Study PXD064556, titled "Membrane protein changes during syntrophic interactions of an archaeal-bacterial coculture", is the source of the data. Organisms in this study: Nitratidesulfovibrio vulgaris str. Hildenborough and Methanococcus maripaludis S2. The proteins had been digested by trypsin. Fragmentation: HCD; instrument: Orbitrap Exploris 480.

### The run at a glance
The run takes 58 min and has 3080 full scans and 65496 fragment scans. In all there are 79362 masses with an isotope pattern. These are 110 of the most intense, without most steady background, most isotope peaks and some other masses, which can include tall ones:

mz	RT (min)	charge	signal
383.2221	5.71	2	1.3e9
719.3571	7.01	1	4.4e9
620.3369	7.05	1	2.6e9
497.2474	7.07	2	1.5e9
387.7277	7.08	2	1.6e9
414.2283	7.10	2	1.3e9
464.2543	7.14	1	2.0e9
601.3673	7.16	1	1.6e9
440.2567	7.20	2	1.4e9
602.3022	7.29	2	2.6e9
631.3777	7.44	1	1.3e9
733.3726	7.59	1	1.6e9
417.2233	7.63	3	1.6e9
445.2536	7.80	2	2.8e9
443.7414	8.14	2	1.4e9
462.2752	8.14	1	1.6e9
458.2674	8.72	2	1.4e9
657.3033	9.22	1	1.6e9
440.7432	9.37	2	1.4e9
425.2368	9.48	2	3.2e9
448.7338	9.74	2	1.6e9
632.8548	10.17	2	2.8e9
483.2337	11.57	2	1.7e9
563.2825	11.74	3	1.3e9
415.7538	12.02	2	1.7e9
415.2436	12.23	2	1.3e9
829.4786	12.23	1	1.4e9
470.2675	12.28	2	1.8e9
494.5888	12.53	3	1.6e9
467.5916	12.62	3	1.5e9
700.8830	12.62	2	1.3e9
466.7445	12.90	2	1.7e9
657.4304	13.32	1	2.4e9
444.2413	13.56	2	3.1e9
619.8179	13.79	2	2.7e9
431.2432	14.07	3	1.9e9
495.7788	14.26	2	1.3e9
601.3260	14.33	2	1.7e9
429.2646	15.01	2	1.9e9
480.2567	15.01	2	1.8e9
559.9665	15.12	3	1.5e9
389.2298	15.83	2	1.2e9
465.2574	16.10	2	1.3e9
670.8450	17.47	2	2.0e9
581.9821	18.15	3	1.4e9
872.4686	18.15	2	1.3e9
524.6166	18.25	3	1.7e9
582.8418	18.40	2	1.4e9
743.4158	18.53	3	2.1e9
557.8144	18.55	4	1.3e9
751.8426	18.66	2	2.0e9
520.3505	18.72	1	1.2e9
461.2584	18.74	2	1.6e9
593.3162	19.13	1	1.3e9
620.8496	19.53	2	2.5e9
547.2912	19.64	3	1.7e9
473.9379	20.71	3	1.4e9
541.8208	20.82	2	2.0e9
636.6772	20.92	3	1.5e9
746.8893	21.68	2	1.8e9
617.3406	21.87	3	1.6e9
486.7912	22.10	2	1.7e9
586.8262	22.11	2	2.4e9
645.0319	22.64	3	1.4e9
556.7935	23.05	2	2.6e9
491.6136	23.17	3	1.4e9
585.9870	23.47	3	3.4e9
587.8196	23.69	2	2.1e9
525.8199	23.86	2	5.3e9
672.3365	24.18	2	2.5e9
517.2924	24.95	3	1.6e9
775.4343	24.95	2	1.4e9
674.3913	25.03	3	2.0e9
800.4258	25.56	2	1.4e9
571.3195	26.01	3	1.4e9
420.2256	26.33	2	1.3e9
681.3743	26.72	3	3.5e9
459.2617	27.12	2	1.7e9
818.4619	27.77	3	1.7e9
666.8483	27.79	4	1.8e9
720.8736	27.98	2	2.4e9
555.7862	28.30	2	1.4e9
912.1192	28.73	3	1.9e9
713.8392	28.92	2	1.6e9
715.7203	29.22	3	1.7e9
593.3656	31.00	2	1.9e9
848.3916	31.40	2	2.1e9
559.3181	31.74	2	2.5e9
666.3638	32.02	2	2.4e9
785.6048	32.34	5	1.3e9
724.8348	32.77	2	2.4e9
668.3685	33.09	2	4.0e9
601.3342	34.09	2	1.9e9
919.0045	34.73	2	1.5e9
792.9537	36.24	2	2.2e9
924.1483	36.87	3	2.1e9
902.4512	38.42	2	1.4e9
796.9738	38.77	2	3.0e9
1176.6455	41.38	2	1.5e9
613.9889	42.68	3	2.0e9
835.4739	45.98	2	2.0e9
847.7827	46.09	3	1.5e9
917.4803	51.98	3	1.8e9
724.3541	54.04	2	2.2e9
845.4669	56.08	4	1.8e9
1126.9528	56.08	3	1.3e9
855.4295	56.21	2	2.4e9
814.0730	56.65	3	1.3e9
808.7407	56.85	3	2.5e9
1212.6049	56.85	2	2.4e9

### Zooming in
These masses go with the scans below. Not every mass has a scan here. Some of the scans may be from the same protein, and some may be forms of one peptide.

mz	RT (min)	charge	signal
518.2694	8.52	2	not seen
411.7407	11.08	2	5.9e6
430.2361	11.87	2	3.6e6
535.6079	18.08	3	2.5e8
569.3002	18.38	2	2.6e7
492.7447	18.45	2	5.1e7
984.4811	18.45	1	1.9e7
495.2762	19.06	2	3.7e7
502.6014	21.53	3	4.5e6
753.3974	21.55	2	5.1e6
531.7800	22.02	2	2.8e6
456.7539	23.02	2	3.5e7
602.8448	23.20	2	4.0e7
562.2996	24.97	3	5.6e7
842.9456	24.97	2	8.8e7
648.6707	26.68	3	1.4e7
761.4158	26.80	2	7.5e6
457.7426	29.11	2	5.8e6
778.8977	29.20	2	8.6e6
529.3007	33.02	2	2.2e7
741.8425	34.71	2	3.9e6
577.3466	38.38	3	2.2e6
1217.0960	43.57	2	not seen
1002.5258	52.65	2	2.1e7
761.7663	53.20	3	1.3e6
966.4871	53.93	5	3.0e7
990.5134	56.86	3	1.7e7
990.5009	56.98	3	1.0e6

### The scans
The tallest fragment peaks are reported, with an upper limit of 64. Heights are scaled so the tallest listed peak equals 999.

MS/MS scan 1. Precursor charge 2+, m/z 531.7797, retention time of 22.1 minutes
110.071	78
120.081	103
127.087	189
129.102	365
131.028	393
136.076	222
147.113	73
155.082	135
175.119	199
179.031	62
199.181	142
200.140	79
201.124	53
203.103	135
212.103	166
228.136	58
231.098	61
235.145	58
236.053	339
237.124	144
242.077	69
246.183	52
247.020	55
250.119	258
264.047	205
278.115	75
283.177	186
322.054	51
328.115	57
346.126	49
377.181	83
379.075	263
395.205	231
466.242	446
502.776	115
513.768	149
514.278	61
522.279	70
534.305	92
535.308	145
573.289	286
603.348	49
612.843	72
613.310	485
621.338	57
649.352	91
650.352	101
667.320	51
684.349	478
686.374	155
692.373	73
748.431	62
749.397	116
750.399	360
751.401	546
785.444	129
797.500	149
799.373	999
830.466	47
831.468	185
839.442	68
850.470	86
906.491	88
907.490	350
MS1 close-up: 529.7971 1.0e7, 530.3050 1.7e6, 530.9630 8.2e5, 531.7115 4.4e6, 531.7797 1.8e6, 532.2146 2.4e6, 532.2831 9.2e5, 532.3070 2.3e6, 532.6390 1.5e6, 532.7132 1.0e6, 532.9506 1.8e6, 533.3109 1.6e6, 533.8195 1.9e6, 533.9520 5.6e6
Sequence: NYVIPDDVK (prob. 70%)
Ion assignments: y1-H2O = 129.102, Imm-Y = 136.076, y1 = 147.113, y2 = 246.183, a2 = 250.119, b2 = 278.115, internal PDD = 328.115, b3 = 377.181, y8-NH3++ = 466.242, y5 = 573.289, y6 = 686.374, y7 = 785.444, b7-H2O = 799.373

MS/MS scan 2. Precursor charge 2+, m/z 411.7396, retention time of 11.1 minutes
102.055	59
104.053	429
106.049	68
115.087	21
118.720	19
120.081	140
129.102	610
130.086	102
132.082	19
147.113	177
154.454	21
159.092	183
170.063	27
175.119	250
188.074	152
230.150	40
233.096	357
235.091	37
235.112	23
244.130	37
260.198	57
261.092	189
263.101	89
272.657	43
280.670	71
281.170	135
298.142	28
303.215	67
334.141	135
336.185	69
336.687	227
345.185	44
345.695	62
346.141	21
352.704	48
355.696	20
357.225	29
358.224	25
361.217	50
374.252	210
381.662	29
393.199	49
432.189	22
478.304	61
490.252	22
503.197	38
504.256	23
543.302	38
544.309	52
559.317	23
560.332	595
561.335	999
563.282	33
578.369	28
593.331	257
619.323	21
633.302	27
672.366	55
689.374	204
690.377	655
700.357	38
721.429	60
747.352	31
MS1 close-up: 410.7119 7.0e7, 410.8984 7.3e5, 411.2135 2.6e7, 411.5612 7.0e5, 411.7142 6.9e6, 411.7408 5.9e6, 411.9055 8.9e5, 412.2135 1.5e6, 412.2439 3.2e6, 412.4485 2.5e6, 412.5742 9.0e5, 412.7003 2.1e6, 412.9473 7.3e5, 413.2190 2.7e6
Sequence: TKDFAIK (prob. 90%)
Ion assignments: Imm-F = 120.081, y1-H2O = 129.102, y1-NH3 = 130.086, y1 = 147.113, b2 = 230.150, y2 = 260.198, y6-NH3++ = 352.704, y6++ = 361.217, y4 = 478.304, b5 = 563.282, y5 = 593.331, y6 = 721.429

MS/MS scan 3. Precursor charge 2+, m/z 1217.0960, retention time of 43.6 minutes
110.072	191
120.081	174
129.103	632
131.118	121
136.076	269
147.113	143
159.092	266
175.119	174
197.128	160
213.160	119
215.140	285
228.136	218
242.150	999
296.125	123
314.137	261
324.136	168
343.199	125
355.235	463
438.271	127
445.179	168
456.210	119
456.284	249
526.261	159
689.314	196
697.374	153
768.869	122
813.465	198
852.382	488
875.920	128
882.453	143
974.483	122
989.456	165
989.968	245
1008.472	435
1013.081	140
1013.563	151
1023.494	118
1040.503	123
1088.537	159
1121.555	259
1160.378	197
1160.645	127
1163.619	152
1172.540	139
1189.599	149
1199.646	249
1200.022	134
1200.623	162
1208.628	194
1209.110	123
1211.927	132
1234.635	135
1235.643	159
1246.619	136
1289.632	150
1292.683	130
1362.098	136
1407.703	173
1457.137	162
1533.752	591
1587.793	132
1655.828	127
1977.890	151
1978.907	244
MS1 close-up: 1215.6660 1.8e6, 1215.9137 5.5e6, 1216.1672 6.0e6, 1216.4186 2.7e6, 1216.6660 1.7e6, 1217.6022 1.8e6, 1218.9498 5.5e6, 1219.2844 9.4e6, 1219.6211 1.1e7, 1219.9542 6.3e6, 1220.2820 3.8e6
Sequence: IQLTPDTMPSDIIGVYYYSEK (prob. 90%)
Ion assignments: y1-H2O = 129.103, Imm-Y = 136.076, y1 = 147.113, b2 = 242.150, internal TPD-H2O = 296.125, internal TPD = 314.137, internal QLT = 343.199, b3 = 355.235, b4-H2O = 438.271, internal PDTM = 445.179, b4 = 456.284, y4 = 526.261, y5 = 689.314, y6 = 852.382, b8-H2O = 882.453, y17++ = 989.456, y8 = 1008.472, y9 = 1121.555, y10 = 1234.635, y10 iso1 = 1235.643, b13-H2O = 1407.703, y13 = 1533.752

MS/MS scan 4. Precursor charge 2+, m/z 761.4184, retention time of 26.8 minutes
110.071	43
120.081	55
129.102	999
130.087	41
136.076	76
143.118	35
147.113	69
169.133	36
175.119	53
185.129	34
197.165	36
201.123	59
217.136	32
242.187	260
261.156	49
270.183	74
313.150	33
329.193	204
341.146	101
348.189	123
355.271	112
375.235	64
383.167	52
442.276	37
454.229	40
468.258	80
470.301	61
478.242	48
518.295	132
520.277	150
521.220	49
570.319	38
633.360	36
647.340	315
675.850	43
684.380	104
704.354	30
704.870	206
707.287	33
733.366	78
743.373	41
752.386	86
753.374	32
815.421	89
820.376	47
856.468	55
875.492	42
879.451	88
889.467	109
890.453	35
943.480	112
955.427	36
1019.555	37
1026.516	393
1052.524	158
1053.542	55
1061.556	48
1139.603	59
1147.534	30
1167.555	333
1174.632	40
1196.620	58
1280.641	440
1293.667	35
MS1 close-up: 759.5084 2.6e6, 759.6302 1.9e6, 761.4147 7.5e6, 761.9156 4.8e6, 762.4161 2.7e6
Sequence: LKIDYEIEGISNK (prob. 99%)
Ion assignments: y1-H2O = 129.102, y1-NH3 = 130.087, Imm-Y = 136.076, y1 = 147.113, internal IS = 201.123, b2 = 242.187, y2 = 261.156, y3 = 348.189, b3 = 355.271, b4 = 470.301, y5 = 518.295, internal KIDY = 520.277, b5 = 633.360, y6 = 647.340, y12++ = 704.870, b7 = 875.492, y8 = 889.467, y9 = 1052.524, b9 = 1061.556, y10 = 1167.555, b10 = 1174.632, y11 = 1280.641

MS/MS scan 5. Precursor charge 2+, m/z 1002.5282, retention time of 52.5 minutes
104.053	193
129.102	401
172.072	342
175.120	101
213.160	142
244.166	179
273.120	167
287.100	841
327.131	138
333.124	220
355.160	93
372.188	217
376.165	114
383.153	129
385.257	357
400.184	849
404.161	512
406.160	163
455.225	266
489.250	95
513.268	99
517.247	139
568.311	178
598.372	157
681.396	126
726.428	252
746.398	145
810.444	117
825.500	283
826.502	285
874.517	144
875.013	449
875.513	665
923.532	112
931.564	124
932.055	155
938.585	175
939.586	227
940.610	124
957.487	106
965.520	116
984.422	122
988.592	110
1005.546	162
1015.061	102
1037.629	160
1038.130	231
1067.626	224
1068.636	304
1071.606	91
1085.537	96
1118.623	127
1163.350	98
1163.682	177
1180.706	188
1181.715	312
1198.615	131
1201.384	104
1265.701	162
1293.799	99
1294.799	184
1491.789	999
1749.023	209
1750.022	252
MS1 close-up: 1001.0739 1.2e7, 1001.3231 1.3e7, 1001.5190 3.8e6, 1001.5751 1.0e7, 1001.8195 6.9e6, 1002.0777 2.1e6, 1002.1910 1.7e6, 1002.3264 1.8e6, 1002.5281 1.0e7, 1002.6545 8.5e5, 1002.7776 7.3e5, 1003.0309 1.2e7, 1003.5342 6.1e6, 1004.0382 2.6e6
Sequence: NGDIIPEFIENNLQIFK (prob. 90%)
Ion assignments: y1-H2O = 129.102, b2 = 172.072, b3 = 287.100, a4 = 372.188, b4-NH3 = 383.153, b4 = 400.184, b5 = 513.268, y12++ = 746.398, y8 = 1005.546, y9 = 1118.623, y10 = 1265.701, y12 = 1491.789

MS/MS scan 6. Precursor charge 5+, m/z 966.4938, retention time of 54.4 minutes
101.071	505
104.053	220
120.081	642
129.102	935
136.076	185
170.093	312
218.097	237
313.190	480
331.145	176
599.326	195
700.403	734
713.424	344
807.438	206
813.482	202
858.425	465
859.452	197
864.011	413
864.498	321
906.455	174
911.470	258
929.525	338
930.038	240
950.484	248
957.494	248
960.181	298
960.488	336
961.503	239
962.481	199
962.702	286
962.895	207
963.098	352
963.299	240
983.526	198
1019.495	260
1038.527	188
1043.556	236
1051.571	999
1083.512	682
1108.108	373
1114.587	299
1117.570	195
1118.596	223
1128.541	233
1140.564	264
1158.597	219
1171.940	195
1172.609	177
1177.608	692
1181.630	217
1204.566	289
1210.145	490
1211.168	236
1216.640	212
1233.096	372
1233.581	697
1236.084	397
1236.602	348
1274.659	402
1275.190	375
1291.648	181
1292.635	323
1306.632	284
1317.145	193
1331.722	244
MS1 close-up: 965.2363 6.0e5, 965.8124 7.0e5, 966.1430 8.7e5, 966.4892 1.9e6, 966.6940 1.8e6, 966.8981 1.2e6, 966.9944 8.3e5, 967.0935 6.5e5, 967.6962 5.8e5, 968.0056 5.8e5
Sequence: none found

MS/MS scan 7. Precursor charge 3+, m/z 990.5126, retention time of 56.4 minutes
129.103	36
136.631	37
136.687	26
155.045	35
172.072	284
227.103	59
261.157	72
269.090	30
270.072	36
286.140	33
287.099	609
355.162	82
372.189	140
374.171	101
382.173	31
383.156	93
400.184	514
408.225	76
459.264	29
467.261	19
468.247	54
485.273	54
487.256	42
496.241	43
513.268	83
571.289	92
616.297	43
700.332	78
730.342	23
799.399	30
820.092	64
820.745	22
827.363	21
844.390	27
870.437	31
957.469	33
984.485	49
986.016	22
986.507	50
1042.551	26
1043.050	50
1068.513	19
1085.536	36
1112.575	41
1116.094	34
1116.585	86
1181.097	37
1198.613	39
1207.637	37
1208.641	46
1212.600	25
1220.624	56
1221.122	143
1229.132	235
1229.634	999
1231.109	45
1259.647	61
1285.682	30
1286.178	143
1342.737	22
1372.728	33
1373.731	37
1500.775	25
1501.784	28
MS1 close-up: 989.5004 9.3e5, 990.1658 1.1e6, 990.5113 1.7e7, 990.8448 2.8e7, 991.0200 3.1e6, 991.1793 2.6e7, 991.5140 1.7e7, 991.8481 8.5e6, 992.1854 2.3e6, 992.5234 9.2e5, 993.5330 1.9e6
Against scan 5, this peptide measures about 965.47 Da heavier. Recurring here: that scan's b2, b3, b4 and b5. Moved by the same mass, divided by the ion's charge: that scan's y12++ to 1229.132 (y20++ here).
Sequence: NGDIIPEFIENNLQIFKNAVEYFNK (prob. 99%)
Ion assignments: y1-H2O = 129.103, b2-NH3 = 155.045, b2 = 172.072, internal PE = 227.103, y2 = 261.157, b3-H2O = 269.090, b3-NH3 = 270.072, internal GDI = 286.140, b3 = 287.099, a4 = 372.189, internal PEF = 374.171, b4-H2O = 382.173, b4-NH3 = 383.156, b4 = 400.184, y3 = 408.225, a5 = 485.273, internal IPEF = 487.256, b5-NH3 = 496.241, b5 = 513.268, y4 = 571.289, internal PEFIE = 616.297, y5 = 700.332, internal PEFIEN = 730.342, y6 = 799.399, y7 = 870.437, y8 = 984.485, y17++ = 1042.551, y17++ iso1 = 1043.050, y9 = 1112.575, y20-NH3++ = 1220.624, y20-NH3++ iso1 = 1221.122, y20++ = 1229.132, y10 = 1259.647, y21++ = 1285.682, y11 = 1372.728, y11 iso1 = 1373.731

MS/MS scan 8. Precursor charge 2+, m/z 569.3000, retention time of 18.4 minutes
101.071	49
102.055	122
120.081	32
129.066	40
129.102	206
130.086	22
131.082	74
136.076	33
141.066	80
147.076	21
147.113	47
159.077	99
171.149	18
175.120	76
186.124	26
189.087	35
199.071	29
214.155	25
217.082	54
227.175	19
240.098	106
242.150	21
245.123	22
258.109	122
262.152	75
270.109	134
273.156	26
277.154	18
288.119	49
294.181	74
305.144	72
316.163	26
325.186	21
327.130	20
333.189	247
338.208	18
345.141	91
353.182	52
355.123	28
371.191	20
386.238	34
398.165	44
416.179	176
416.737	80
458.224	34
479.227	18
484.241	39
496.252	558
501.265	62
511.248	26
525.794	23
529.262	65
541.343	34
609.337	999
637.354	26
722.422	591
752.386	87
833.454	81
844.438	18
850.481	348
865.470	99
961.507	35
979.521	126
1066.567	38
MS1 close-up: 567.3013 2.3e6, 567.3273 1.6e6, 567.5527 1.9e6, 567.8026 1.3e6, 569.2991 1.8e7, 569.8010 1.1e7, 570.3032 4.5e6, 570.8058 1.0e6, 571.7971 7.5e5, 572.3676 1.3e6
Sequence: ASEQILYASR (prob. 99%)
Ion assignments: Imm-Q = 101.071, Imm-E = 102.055, a2 = 131.082, Imm-Y = 136.076, b2-H2O = 141.066, b2 = 159.077, y1 = 175.120, internal SE-CO = 189.087, internal SE-H2O = 199.071, internal QI-CO = 214.155, internal SE = 217.082, internal IL = 227.175, internal EQ-H2O = 240.098, internal QI = 242.150, y2-NH3 = 245.123, internal EQ = 258.109, y2 = 262.152, b3-H2O = 270.109, internal LY = 277.154, b3 = 288.119, y3-NH3 = 316.163, internal SEQ-H2O = 327.130, y3 = 333.189, internal SEQ = 345.141, internal EQI-H2O = 353.182, internal EQI = 371.191, b4-H2O = 398.165, b4 = 416.179, y7-H2O++ = 416.737, internal SEQI = 458.224, y4-NH3 = 479.227, y4 = 496.252, b5-H2O = 511.248, b5 = 529.262, y5 = 609.337, y6 = 722.422, y7-NH3 = 833.454, y7 = 850.481, y8-H2O = 961.507, y8 = 979.521
Likely co-fragmented peptide: SGKIDTIEFK, 2+, precursor 569.32. Ions: y1 = 147.113, b3 = 273.156, y2 = 294.181, b4 = 386.238, b5 = 501.265, y5 = 637.354, y6 = 752.386, b8 = 844.438, y7 = 865.470

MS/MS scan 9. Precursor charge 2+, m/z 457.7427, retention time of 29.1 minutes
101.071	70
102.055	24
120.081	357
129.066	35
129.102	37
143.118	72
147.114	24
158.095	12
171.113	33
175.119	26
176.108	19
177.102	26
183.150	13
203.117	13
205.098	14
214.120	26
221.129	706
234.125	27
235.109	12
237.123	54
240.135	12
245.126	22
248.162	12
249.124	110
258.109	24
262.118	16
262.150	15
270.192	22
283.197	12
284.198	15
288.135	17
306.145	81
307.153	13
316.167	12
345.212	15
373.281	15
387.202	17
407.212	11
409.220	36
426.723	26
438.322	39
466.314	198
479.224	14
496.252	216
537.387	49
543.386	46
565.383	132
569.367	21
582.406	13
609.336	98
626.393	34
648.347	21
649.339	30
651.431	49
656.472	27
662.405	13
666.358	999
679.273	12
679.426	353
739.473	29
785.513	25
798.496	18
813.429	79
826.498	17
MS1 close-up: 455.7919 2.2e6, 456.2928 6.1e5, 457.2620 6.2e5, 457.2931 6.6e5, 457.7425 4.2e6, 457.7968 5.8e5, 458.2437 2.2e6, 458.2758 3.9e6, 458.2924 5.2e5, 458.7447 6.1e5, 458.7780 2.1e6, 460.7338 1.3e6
Sequence: TFGLSFSR (prob. 99%)
Ion assignments: Imm-F = 120.081, internal GL-CO = 143.118, y1-NH3 = 158.095, internal GL = 171.113, y1 = 175.119, internal FG-CO = 177.102, internal FG = 205.098, a2 = 221.129, internal SF = 235.109, y2-NH3 = 245.126, b2 = 249.124, y2 = 262.150, b3-H2O = 288.135, b3 = 306.145, y3 = 409.220, y4-NH3 = 479.224, y4 = 496.252, y5 = 609.336, y6-H2O = 648.347, y6 = 666.358, y7 = 813.429

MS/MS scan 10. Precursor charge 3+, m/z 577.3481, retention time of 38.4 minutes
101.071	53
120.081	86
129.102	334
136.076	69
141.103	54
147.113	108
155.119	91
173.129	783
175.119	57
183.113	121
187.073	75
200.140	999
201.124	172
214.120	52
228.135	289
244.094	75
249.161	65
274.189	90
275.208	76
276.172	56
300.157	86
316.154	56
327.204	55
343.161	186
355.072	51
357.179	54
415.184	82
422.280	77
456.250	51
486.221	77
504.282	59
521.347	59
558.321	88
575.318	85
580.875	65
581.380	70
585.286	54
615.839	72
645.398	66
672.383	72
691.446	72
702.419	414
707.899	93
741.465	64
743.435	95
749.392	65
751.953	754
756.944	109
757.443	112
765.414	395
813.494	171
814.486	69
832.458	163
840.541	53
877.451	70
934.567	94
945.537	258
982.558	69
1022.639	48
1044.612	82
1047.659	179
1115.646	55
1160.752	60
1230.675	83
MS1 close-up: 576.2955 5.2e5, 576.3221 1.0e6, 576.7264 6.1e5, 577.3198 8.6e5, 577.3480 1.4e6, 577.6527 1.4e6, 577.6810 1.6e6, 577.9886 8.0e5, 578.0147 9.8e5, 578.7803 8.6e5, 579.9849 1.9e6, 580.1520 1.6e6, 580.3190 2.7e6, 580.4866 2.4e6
Sequence: NIVNEILDKAVVFKK (prob. 99%)
Ion assignments: Imm-F = 120.081, y1-H2O = 129.102, y1 = 147.113, a2 = 200.140, internal VN = 214.120, b2 = 228.135, internal NE = 244.094, y2 = 275.208, internal FK = 276.172, b3 = 327.204, internal VNE = 343.161, internal NEI = 357.179, y3 = 422.280, internal IVNE = 456.250, y4 = 521.347, y10++ = 580.875, y10++ iso1 = 581.380, y11++ = 645.398, y6 = 691.446, y12++ = 702.419, y13-NH3++ = 743.435, y13++ = 751.953, y8 = 934.567, y9 = 1047.659, y10 = 1160.752
Likely co-fragmented peptide: TVDALDAVLEKATEVR, 3+, precursor 577.32. Ions: y1 = 175.119, b2 = 201.124, y2 = 274.189, b3 = 316.154, y4 = 504.282, y5 = 575.318, y7 = 832.458, y8 = 945.537, y9 = 1044.612, y10 = 1115.646, y11 = 1230.675

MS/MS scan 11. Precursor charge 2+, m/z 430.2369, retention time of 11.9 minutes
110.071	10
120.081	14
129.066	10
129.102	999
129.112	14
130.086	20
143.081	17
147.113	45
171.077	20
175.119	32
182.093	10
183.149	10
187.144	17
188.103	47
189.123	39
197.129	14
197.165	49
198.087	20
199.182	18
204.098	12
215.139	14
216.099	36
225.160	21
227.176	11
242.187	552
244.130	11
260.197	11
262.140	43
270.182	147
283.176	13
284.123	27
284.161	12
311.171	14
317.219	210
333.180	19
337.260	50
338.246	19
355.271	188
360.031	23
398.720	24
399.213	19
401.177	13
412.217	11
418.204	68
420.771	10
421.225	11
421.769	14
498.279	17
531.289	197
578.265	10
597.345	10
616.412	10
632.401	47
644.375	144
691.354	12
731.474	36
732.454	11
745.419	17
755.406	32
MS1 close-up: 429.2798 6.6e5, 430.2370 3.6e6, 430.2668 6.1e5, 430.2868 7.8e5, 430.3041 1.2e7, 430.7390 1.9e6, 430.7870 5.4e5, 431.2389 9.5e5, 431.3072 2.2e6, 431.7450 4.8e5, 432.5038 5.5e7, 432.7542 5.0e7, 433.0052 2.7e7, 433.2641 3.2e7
Sequence: NTIINER (prob. 98%)
Ion assignments: Imm-R = 129.112, y1 = 175.119, a2 = 188.103, b2-H2O = 198.087, b2 = 216.099, b3-H2O = 311.171, y3-NH3 = 401.177, y3 = 418.204, prec-H2O++ = 421.225, y4 = 531.289, y5 = 644.375, y6 = 745.419

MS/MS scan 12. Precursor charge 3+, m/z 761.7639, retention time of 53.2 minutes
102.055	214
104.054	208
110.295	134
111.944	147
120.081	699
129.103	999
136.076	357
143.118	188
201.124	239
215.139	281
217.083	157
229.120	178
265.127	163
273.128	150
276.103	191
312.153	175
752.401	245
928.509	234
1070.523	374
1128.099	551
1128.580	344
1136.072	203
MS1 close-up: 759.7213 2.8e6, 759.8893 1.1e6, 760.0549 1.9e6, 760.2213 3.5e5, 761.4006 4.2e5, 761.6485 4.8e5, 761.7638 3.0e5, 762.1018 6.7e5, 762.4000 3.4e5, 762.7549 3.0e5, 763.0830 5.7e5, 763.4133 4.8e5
Sequence: unknown

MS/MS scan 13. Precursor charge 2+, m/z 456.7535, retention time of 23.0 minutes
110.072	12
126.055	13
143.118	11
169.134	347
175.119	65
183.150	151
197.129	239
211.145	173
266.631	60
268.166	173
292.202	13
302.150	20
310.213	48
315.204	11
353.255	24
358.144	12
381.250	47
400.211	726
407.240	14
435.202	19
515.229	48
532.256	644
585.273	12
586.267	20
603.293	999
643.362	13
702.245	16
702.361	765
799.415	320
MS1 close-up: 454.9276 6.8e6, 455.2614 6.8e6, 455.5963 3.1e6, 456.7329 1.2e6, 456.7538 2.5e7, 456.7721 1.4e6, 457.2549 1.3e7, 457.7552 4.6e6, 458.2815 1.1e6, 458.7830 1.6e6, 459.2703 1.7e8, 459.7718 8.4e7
Sequence: none found

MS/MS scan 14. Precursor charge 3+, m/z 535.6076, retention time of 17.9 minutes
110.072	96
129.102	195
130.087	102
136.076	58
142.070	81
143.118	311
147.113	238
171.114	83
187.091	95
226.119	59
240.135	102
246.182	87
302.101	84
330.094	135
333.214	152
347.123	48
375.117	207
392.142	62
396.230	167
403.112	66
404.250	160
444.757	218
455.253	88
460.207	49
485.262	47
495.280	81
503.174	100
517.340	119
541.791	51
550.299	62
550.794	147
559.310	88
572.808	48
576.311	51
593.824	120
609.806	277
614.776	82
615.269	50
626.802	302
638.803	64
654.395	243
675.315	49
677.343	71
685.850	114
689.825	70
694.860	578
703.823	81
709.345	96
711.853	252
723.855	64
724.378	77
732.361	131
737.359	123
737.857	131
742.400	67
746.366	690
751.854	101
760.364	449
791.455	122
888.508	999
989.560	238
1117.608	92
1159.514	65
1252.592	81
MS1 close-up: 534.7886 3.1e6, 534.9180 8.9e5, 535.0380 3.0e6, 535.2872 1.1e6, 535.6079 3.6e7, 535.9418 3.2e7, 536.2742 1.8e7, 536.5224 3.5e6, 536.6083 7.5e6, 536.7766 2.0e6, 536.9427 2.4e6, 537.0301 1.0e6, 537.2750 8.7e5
Sequence: no reliable match

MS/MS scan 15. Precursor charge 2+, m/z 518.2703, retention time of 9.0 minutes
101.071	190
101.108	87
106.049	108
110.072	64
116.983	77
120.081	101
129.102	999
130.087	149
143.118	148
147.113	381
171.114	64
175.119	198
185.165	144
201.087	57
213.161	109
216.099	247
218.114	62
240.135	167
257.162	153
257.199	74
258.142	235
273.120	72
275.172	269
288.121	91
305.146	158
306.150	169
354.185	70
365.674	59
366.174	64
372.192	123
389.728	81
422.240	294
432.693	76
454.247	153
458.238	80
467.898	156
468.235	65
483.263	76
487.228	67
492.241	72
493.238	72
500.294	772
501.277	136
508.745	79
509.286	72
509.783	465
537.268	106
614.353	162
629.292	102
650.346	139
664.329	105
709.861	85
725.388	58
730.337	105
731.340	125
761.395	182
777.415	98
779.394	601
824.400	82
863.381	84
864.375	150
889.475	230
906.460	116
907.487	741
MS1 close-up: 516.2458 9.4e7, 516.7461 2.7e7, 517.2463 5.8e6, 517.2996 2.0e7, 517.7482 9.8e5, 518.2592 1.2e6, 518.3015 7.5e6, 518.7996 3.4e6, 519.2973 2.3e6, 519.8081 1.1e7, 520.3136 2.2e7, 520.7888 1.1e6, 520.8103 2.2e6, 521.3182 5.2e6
Sequence: none found
Part of the spectrum fits: KKELDFQK, 2+, precursor 518.30. Ions: y1 = 147.113, b2 = 257.199, y2 = 275.172, y3 = 422.240, y4 = 537.268, b5 = 614.353, y6 = 779.394, b7 = 889.475, y7 = 907.487

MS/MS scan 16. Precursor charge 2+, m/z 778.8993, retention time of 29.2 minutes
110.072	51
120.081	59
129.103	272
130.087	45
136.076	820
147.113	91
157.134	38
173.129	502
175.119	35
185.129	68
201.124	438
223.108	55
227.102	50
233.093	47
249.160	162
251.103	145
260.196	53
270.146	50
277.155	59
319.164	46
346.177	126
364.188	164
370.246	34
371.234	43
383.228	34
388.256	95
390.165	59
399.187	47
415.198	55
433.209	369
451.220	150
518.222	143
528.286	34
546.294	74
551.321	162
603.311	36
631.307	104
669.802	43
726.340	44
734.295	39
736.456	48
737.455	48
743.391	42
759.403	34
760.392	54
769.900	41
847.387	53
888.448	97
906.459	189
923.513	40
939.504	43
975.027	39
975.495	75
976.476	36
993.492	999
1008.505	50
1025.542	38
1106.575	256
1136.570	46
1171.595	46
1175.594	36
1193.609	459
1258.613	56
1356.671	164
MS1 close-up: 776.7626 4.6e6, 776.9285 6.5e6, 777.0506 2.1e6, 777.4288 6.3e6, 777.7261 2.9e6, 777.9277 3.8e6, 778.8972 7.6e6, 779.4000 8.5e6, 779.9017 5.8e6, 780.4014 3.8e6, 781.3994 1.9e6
Sequence: SLYSISEPEYQLK (prob. 99%)
Ion assignments: y1-H2O = 129.103, y1-NH3 = 130.087, Imm-Y = 136.076, y1 = 147.113, a2 = 173.129, b2 = 201.124, internal YS-CO = 223.108, internal EP = 227.102, internal YS-H2O = 233.093, internal LY-CO = 249.160, internal YS = 251.103, y2 = 260.196, internal LY = 277.155, b3-H2O = 346.177, b3 = 364.188, y3-H2O = 370.246, y3 = 388.256, internal PEY = 390.165, b4-H2O = 433.209, b4 = 451.220, internal PEYQ = 518.222, b5-H2O = 546.294, y4 = 551.321, internal PEYQL = 631.307, y6-H2O = 759.403, y6-NH3 = 760.392, prec-H2O++ = 769.900, y7-H2O = 888.448, y7 = 906.459, y8 = 993.492, y9 = 1106.575, y10-H2O = 1175.594, y10 = 1193.609, y11 = 1356.671

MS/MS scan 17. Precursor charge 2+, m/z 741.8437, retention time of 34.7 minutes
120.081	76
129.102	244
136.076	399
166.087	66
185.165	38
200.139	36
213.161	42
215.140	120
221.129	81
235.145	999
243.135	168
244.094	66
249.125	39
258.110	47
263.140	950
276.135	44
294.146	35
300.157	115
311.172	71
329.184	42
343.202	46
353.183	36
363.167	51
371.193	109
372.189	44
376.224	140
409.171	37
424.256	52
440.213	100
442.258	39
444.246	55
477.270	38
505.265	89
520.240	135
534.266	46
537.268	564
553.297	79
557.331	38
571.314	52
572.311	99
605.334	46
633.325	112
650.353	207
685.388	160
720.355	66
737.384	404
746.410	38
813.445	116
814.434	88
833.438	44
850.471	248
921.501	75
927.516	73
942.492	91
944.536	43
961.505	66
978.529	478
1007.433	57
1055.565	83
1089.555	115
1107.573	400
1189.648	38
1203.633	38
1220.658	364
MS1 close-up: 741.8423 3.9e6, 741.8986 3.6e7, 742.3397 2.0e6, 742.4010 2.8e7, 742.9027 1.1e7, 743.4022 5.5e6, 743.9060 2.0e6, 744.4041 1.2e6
Sequence: unknown
Part of the spectrum fits: YVIEGALSIKDQF, 2+, precursor 741.90. Ions: y1 = 166.087, b2 = 263.140, y2 = 294.146, b3 = 376.224, y3 = 409.171, b4 = 505.265, y4 = 537.268, b6 = 633.325, y5 = 650.353, y6 = 737.384, b7 = 746.410, b8 = 833.438, y7 = 850.471, y8 = 921.501, y9 = 978.529, y10 = 1107.573, b11 = 1189.648, y11 = 1220.658

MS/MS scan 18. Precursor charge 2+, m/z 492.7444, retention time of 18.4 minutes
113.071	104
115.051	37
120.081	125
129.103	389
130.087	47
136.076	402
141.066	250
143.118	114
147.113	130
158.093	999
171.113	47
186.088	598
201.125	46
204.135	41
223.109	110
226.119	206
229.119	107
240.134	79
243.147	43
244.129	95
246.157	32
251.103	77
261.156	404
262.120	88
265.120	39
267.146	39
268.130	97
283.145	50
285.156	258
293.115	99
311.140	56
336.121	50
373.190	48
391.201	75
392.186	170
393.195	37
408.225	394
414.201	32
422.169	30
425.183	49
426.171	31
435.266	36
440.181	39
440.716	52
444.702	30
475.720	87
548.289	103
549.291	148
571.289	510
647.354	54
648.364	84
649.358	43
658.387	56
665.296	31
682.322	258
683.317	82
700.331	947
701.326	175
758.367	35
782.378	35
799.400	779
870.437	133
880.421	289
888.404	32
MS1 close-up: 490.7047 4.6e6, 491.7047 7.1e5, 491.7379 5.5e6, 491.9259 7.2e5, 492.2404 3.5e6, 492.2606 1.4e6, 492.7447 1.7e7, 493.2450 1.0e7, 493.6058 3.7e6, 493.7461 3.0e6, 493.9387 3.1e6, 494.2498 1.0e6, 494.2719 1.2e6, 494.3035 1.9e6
Relative to scan 7, the neutral mass is about 1985.04 Da lighter. Recurring here: scan 7's y2, y3, y4, y5, y6 and y7.
Sequence: NAVEYFNK (prob. 99%)
Ion assignments: Imm-F = 120.081, y1-H2O = 129.103, y1-NH3 = 130.087, Imm-Y = 136.076, internal AV-CO = 143.118, y1 = 147.113, a2 = 158.093, internal AV = 171.113, b2 = 186.088, internal VE-CO = 201.125, internal VE = 229.119, y2-H2O = 243.147, y2-NH3 = 244.129, y2 = 261.156, internal FN = 262.120, internal EY-CO = 265.120, b3-H2O = 267.146, b3-NH3 = 268.130, internal YF-CO = 283.145, b3 = 285.156, internal EY = 293.115, internal YF = 311.140, y3-NH3 = 391.201, y3 = 408.225, b4 = 414.201, internal EYF-H2O = 422.169, internal YFN = 425.183, internal EYF = 440.181, y4 = 571.289, y5-H2O = 682.322, y5 = 700.331, y6-NH3 = 782.378, y6 = 799.400, y7 = 870.437

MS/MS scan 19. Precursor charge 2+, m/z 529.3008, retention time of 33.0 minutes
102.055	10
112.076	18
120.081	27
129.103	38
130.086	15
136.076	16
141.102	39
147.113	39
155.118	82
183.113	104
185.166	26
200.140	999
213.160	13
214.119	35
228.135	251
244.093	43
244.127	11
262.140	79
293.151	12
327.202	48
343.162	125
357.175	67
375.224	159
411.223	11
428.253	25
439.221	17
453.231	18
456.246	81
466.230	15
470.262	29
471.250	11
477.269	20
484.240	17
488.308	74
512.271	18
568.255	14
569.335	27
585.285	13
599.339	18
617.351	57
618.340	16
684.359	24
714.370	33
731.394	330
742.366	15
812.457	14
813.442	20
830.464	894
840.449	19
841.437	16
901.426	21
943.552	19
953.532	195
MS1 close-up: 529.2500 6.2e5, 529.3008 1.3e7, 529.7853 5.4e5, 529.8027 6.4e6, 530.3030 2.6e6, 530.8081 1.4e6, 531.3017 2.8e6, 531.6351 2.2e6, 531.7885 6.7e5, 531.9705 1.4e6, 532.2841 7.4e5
Against scan 10, this peptide measures about 672.44 Da lighter. Shared peaks include that scan's b2, b3 and y1. Shifted by that mass: scan 10's y8 to 262.140 (y2 here), y9 to 375.224 (y3 here), y10 to 488.308 (y4 here).
Sequence: NIVNEILDK (prob. 99%)
Ion assignments: Imm-E = 102.055, y1-H2O = 129.103, y1-NH3 = 130.086, y1 = 147.113, internal IV-CO = 185.166, a2 = 200.140, internal IV = 213.160, internal VN = 214.119, b2 = 228.135, internal NE = 244.093, y2-H2O = 244.127, y2 = 262.140, b3 = 327.202, internal VNE = 343.162, internal NEI = 357.175, y3 = 375.224, internal IVNE = 456.246, internal NEIL = 470.262, y4 = 488.308, y5-H2O = 599.339, y5 = 617.351, y6-NH3 = 714.370, y6 = 731.394, y7-H2O = 812.457, y7-NH3 = 813.442, y7 = 830.464, y8 = 943.552

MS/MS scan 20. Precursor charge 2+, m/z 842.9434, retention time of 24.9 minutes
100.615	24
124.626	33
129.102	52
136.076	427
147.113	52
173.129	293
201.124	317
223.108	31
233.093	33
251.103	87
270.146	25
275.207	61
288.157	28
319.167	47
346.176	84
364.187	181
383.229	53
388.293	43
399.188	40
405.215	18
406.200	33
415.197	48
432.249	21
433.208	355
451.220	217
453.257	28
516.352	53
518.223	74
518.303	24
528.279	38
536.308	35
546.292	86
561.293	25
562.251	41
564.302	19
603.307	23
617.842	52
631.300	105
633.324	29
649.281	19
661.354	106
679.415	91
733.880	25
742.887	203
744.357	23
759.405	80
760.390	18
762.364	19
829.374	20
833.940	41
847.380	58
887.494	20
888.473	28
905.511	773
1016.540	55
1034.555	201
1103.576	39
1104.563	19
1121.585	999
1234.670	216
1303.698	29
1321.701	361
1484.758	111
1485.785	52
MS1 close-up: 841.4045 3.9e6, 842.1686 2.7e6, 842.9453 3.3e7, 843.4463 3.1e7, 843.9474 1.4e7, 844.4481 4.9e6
Compared with scan 16, this peptide measures about 128.09 Da heavier. Shared peaks include scan 16's b2, b3, b4 and y1. Moved by the same mass: scan 16's y2 to 388.293 (y3 here), y3 to 516.352 (y4 here), y4 to 679.415 (y5 here), y7 to 1034.555 (y8 here), y8 to 1121.585 (y9 here).
Sequence: SLYSISEPEYQLKK (prob. 99%)
Ion assignments: y1-H2O = 129.102, Imm-Y = 136.076, y1 = 147.113, a2 = 173.129, b2 = 201.124, internal YS-CO = 223.108, internal YS-H2O = 233.093, internal YS = 251.103, internal SIS-H2O = 270.146, y2 = 275.207, internal SIS = 288.157, b3-H2O = 346.176, b3 = 364.187, y3 = 388.293, internal YQL = 405.215, b4-H2O = 433.208, b4 = 451.220, y7++ = 453.257, y4 = 516.352, internal PEYQ = 518.223, a5 = 536.308, b5-H2O = 546.292, y9++ = 561.293, b5 = 564.302, y10++ = 617.842, b6-H2O = 633.324, y11++ = 661.354, y5 = 679.415, y12-H2O++ = 733.880, y12++ = 742.887, internal PEYQLK = 759.405, b7-H2O = 762.364, prec-H2O++ = 833.940, y7-H2O = 887.494, y7 = 905.511, y8-H2O = 1016.540, y8 = 1034.555, y9-H2O = 1103.576, y9-NH3 = 1104.563, y9 = 1121.585, y10 = 1234.670, y11-H2O = 1303.698, y11 = 1321.701, y12 = 1484.758

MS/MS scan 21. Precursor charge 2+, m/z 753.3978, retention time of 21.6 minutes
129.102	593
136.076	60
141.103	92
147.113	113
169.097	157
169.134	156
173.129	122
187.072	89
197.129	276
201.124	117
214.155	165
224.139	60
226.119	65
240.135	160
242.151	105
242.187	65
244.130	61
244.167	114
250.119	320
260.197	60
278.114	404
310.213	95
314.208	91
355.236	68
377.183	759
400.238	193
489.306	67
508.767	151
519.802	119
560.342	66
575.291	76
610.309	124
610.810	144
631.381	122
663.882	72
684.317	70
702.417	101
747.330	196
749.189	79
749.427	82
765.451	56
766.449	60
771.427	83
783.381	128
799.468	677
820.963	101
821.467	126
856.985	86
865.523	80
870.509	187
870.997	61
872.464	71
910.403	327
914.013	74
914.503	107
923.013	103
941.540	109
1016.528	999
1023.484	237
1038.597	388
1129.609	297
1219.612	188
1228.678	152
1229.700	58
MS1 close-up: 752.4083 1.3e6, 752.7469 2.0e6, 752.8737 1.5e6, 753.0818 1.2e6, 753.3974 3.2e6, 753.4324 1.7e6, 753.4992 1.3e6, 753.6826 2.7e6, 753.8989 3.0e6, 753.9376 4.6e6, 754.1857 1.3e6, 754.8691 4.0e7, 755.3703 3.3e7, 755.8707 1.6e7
Sequence: NYVIPDDVKEVSK (prob. 90%)
Ion assignments: y1-H2O = 129.102, Imm-Y = 136.076, y1 = 147.113, a2 = 250.119, b2 = 278.114, internal VIP = 310.213, b3 = 377.183, y9++ = 508.767, internal PDDVKE = 684.317, y9 = 1016.528, y10 = 1129.609, y11 = 1228.678
Likely co-fragmented peptide: GEVPVIYGDGNQTR, 2+, precursor 752.88. Ions: b2 = 187.072, y5 = 575.291, y8 = 910.403, y9 = 1023.484, y11 = 1219.612

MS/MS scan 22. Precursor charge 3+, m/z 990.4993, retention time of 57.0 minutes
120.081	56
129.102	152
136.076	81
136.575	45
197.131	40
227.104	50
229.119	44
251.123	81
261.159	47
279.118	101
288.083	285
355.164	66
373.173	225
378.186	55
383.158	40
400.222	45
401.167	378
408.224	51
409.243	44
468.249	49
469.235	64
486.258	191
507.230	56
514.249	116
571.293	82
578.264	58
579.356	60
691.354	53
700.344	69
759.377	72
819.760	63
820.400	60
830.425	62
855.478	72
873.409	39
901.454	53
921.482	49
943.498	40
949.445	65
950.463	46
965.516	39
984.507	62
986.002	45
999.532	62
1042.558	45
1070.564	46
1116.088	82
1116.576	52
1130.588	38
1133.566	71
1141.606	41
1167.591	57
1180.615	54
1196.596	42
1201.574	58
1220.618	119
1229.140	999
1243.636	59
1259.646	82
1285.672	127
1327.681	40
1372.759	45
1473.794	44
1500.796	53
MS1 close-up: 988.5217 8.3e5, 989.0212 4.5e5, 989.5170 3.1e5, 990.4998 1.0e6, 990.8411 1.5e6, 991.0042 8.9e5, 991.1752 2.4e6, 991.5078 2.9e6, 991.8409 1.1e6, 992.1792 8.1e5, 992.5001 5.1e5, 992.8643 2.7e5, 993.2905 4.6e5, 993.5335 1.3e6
Same precursor as scan 7. Recurring here: scan 7's y2, y3, y4, y5, y10, y17++, y20++ and y21++.
Sequence: NGDIIPEFIENNLQIFKNAVEYFNK (prob. 90%)
Ion assignments: Imm-F = 120.081, y1-H2O = 129.102, Imm-Y = 136.076, y2 = 261.159, b4-NH3 = 383.158, y3 = 408.224, y4 = 571.293, y5 = 700.344, y14-H2O++ = 855.478, y15++ = 921.482, prec-H2O+++ = 984.507, y16++ = 986.002, b9 = 999.532, y17++ = 1042.558, y18++ = 1116.088, y19++ = 1180.615, y20-NH3++ = 1220.618, y20++ = 1229.140, y10 = 1259.646, y21++ = 1285.672, y11 = 1372.759, y12 = 1500.796

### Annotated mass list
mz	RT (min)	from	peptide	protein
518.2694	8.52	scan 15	not assigned	-
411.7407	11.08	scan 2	TKDFAIK	Methanol dehydrogenase regulatory protein related protein (Q6M0A8)
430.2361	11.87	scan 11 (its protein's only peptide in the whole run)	NTIINER	MMP1236 (or a close relative) (rests on one peptide)
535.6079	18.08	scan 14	not assigned	-
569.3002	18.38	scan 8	ASEQILYASR	Methanol dehydrogenase regulatory protein related protein (Q6M0A8)
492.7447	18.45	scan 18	NAVEYFNK	purQ
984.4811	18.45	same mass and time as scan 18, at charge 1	NAVEYFNK	purQ
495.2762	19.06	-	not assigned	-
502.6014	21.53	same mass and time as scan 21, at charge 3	NYVIPDDVKEVSK	Methanol dehydrogenase regulatory protein related protein (Q6M0A8)
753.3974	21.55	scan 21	NYVIPDDVKEVSK	Methanol dehydrogenase regulatory protein related protein (Q6M0A8)
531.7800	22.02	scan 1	NYVIPDDVK (uncertain)	Methanol dehydrogenase regulatory protein related protein (Q6M0A8), if the peptide is right
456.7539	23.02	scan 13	not assigned	-
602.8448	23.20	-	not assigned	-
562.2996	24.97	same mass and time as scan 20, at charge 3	SLYSISEPEYQLKK	purQ
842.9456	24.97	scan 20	SLYSISEPEYQLKK	purQ
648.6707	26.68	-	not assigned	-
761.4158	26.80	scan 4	LKIDYEIEGISNK	Methanol dehydrogenase regulatory protein related protein (Q6M0A8)
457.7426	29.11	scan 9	TFGLSFSR	Methanol dehydrogenase regulatory protein related protein (Q6M0A8)
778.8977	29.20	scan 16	SLYSISEPEYQLK	purQ
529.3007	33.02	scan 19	NIVNEILDK	Methanol dehydrogenase regulatory protein related protein (Q6M0A8)
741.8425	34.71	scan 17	not assigned	-
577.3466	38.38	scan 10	NIVNEILDKAVVFKK	Methanol dehydrogenase regulatory protein related protein (Q6M0A8)
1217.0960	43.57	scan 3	IQLTPDTMPSDIIGVYYYSEK	Methanol dehydrogenase regulatory protein related protein (Q6M0A8)
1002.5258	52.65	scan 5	NGDIIPEFIENNLQIFK	purQ
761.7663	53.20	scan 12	not assigned	-
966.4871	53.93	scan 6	not assigned	-
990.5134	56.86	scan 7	NGDIIPEFIENNLQIFKNAVEYFNK	purQ
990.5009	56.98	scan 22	NGDIIPEFIENNLQIFKNAVEYFNK	purQ

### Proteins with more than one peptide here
- Scans 2, 3, 4, 8, 9, 10, 19 and 21: 8 peptides of Methanol dehydrogenase regulatory protein related protein (MMP0363, Q6M0A8). These scans cover residues 58-93, 244-253, 262-274 and 283-310 of its 313 residues. Scan 1 may belong here too.
- Scans 5, 7, 16, 18, 20 and 22: 5 peptides of Phosphoribosylformylglycinamidine synthase subunit PurQ (purQ, Q6M0U0). These scans cover residues 229-242 and 248-272 of its 272 residues.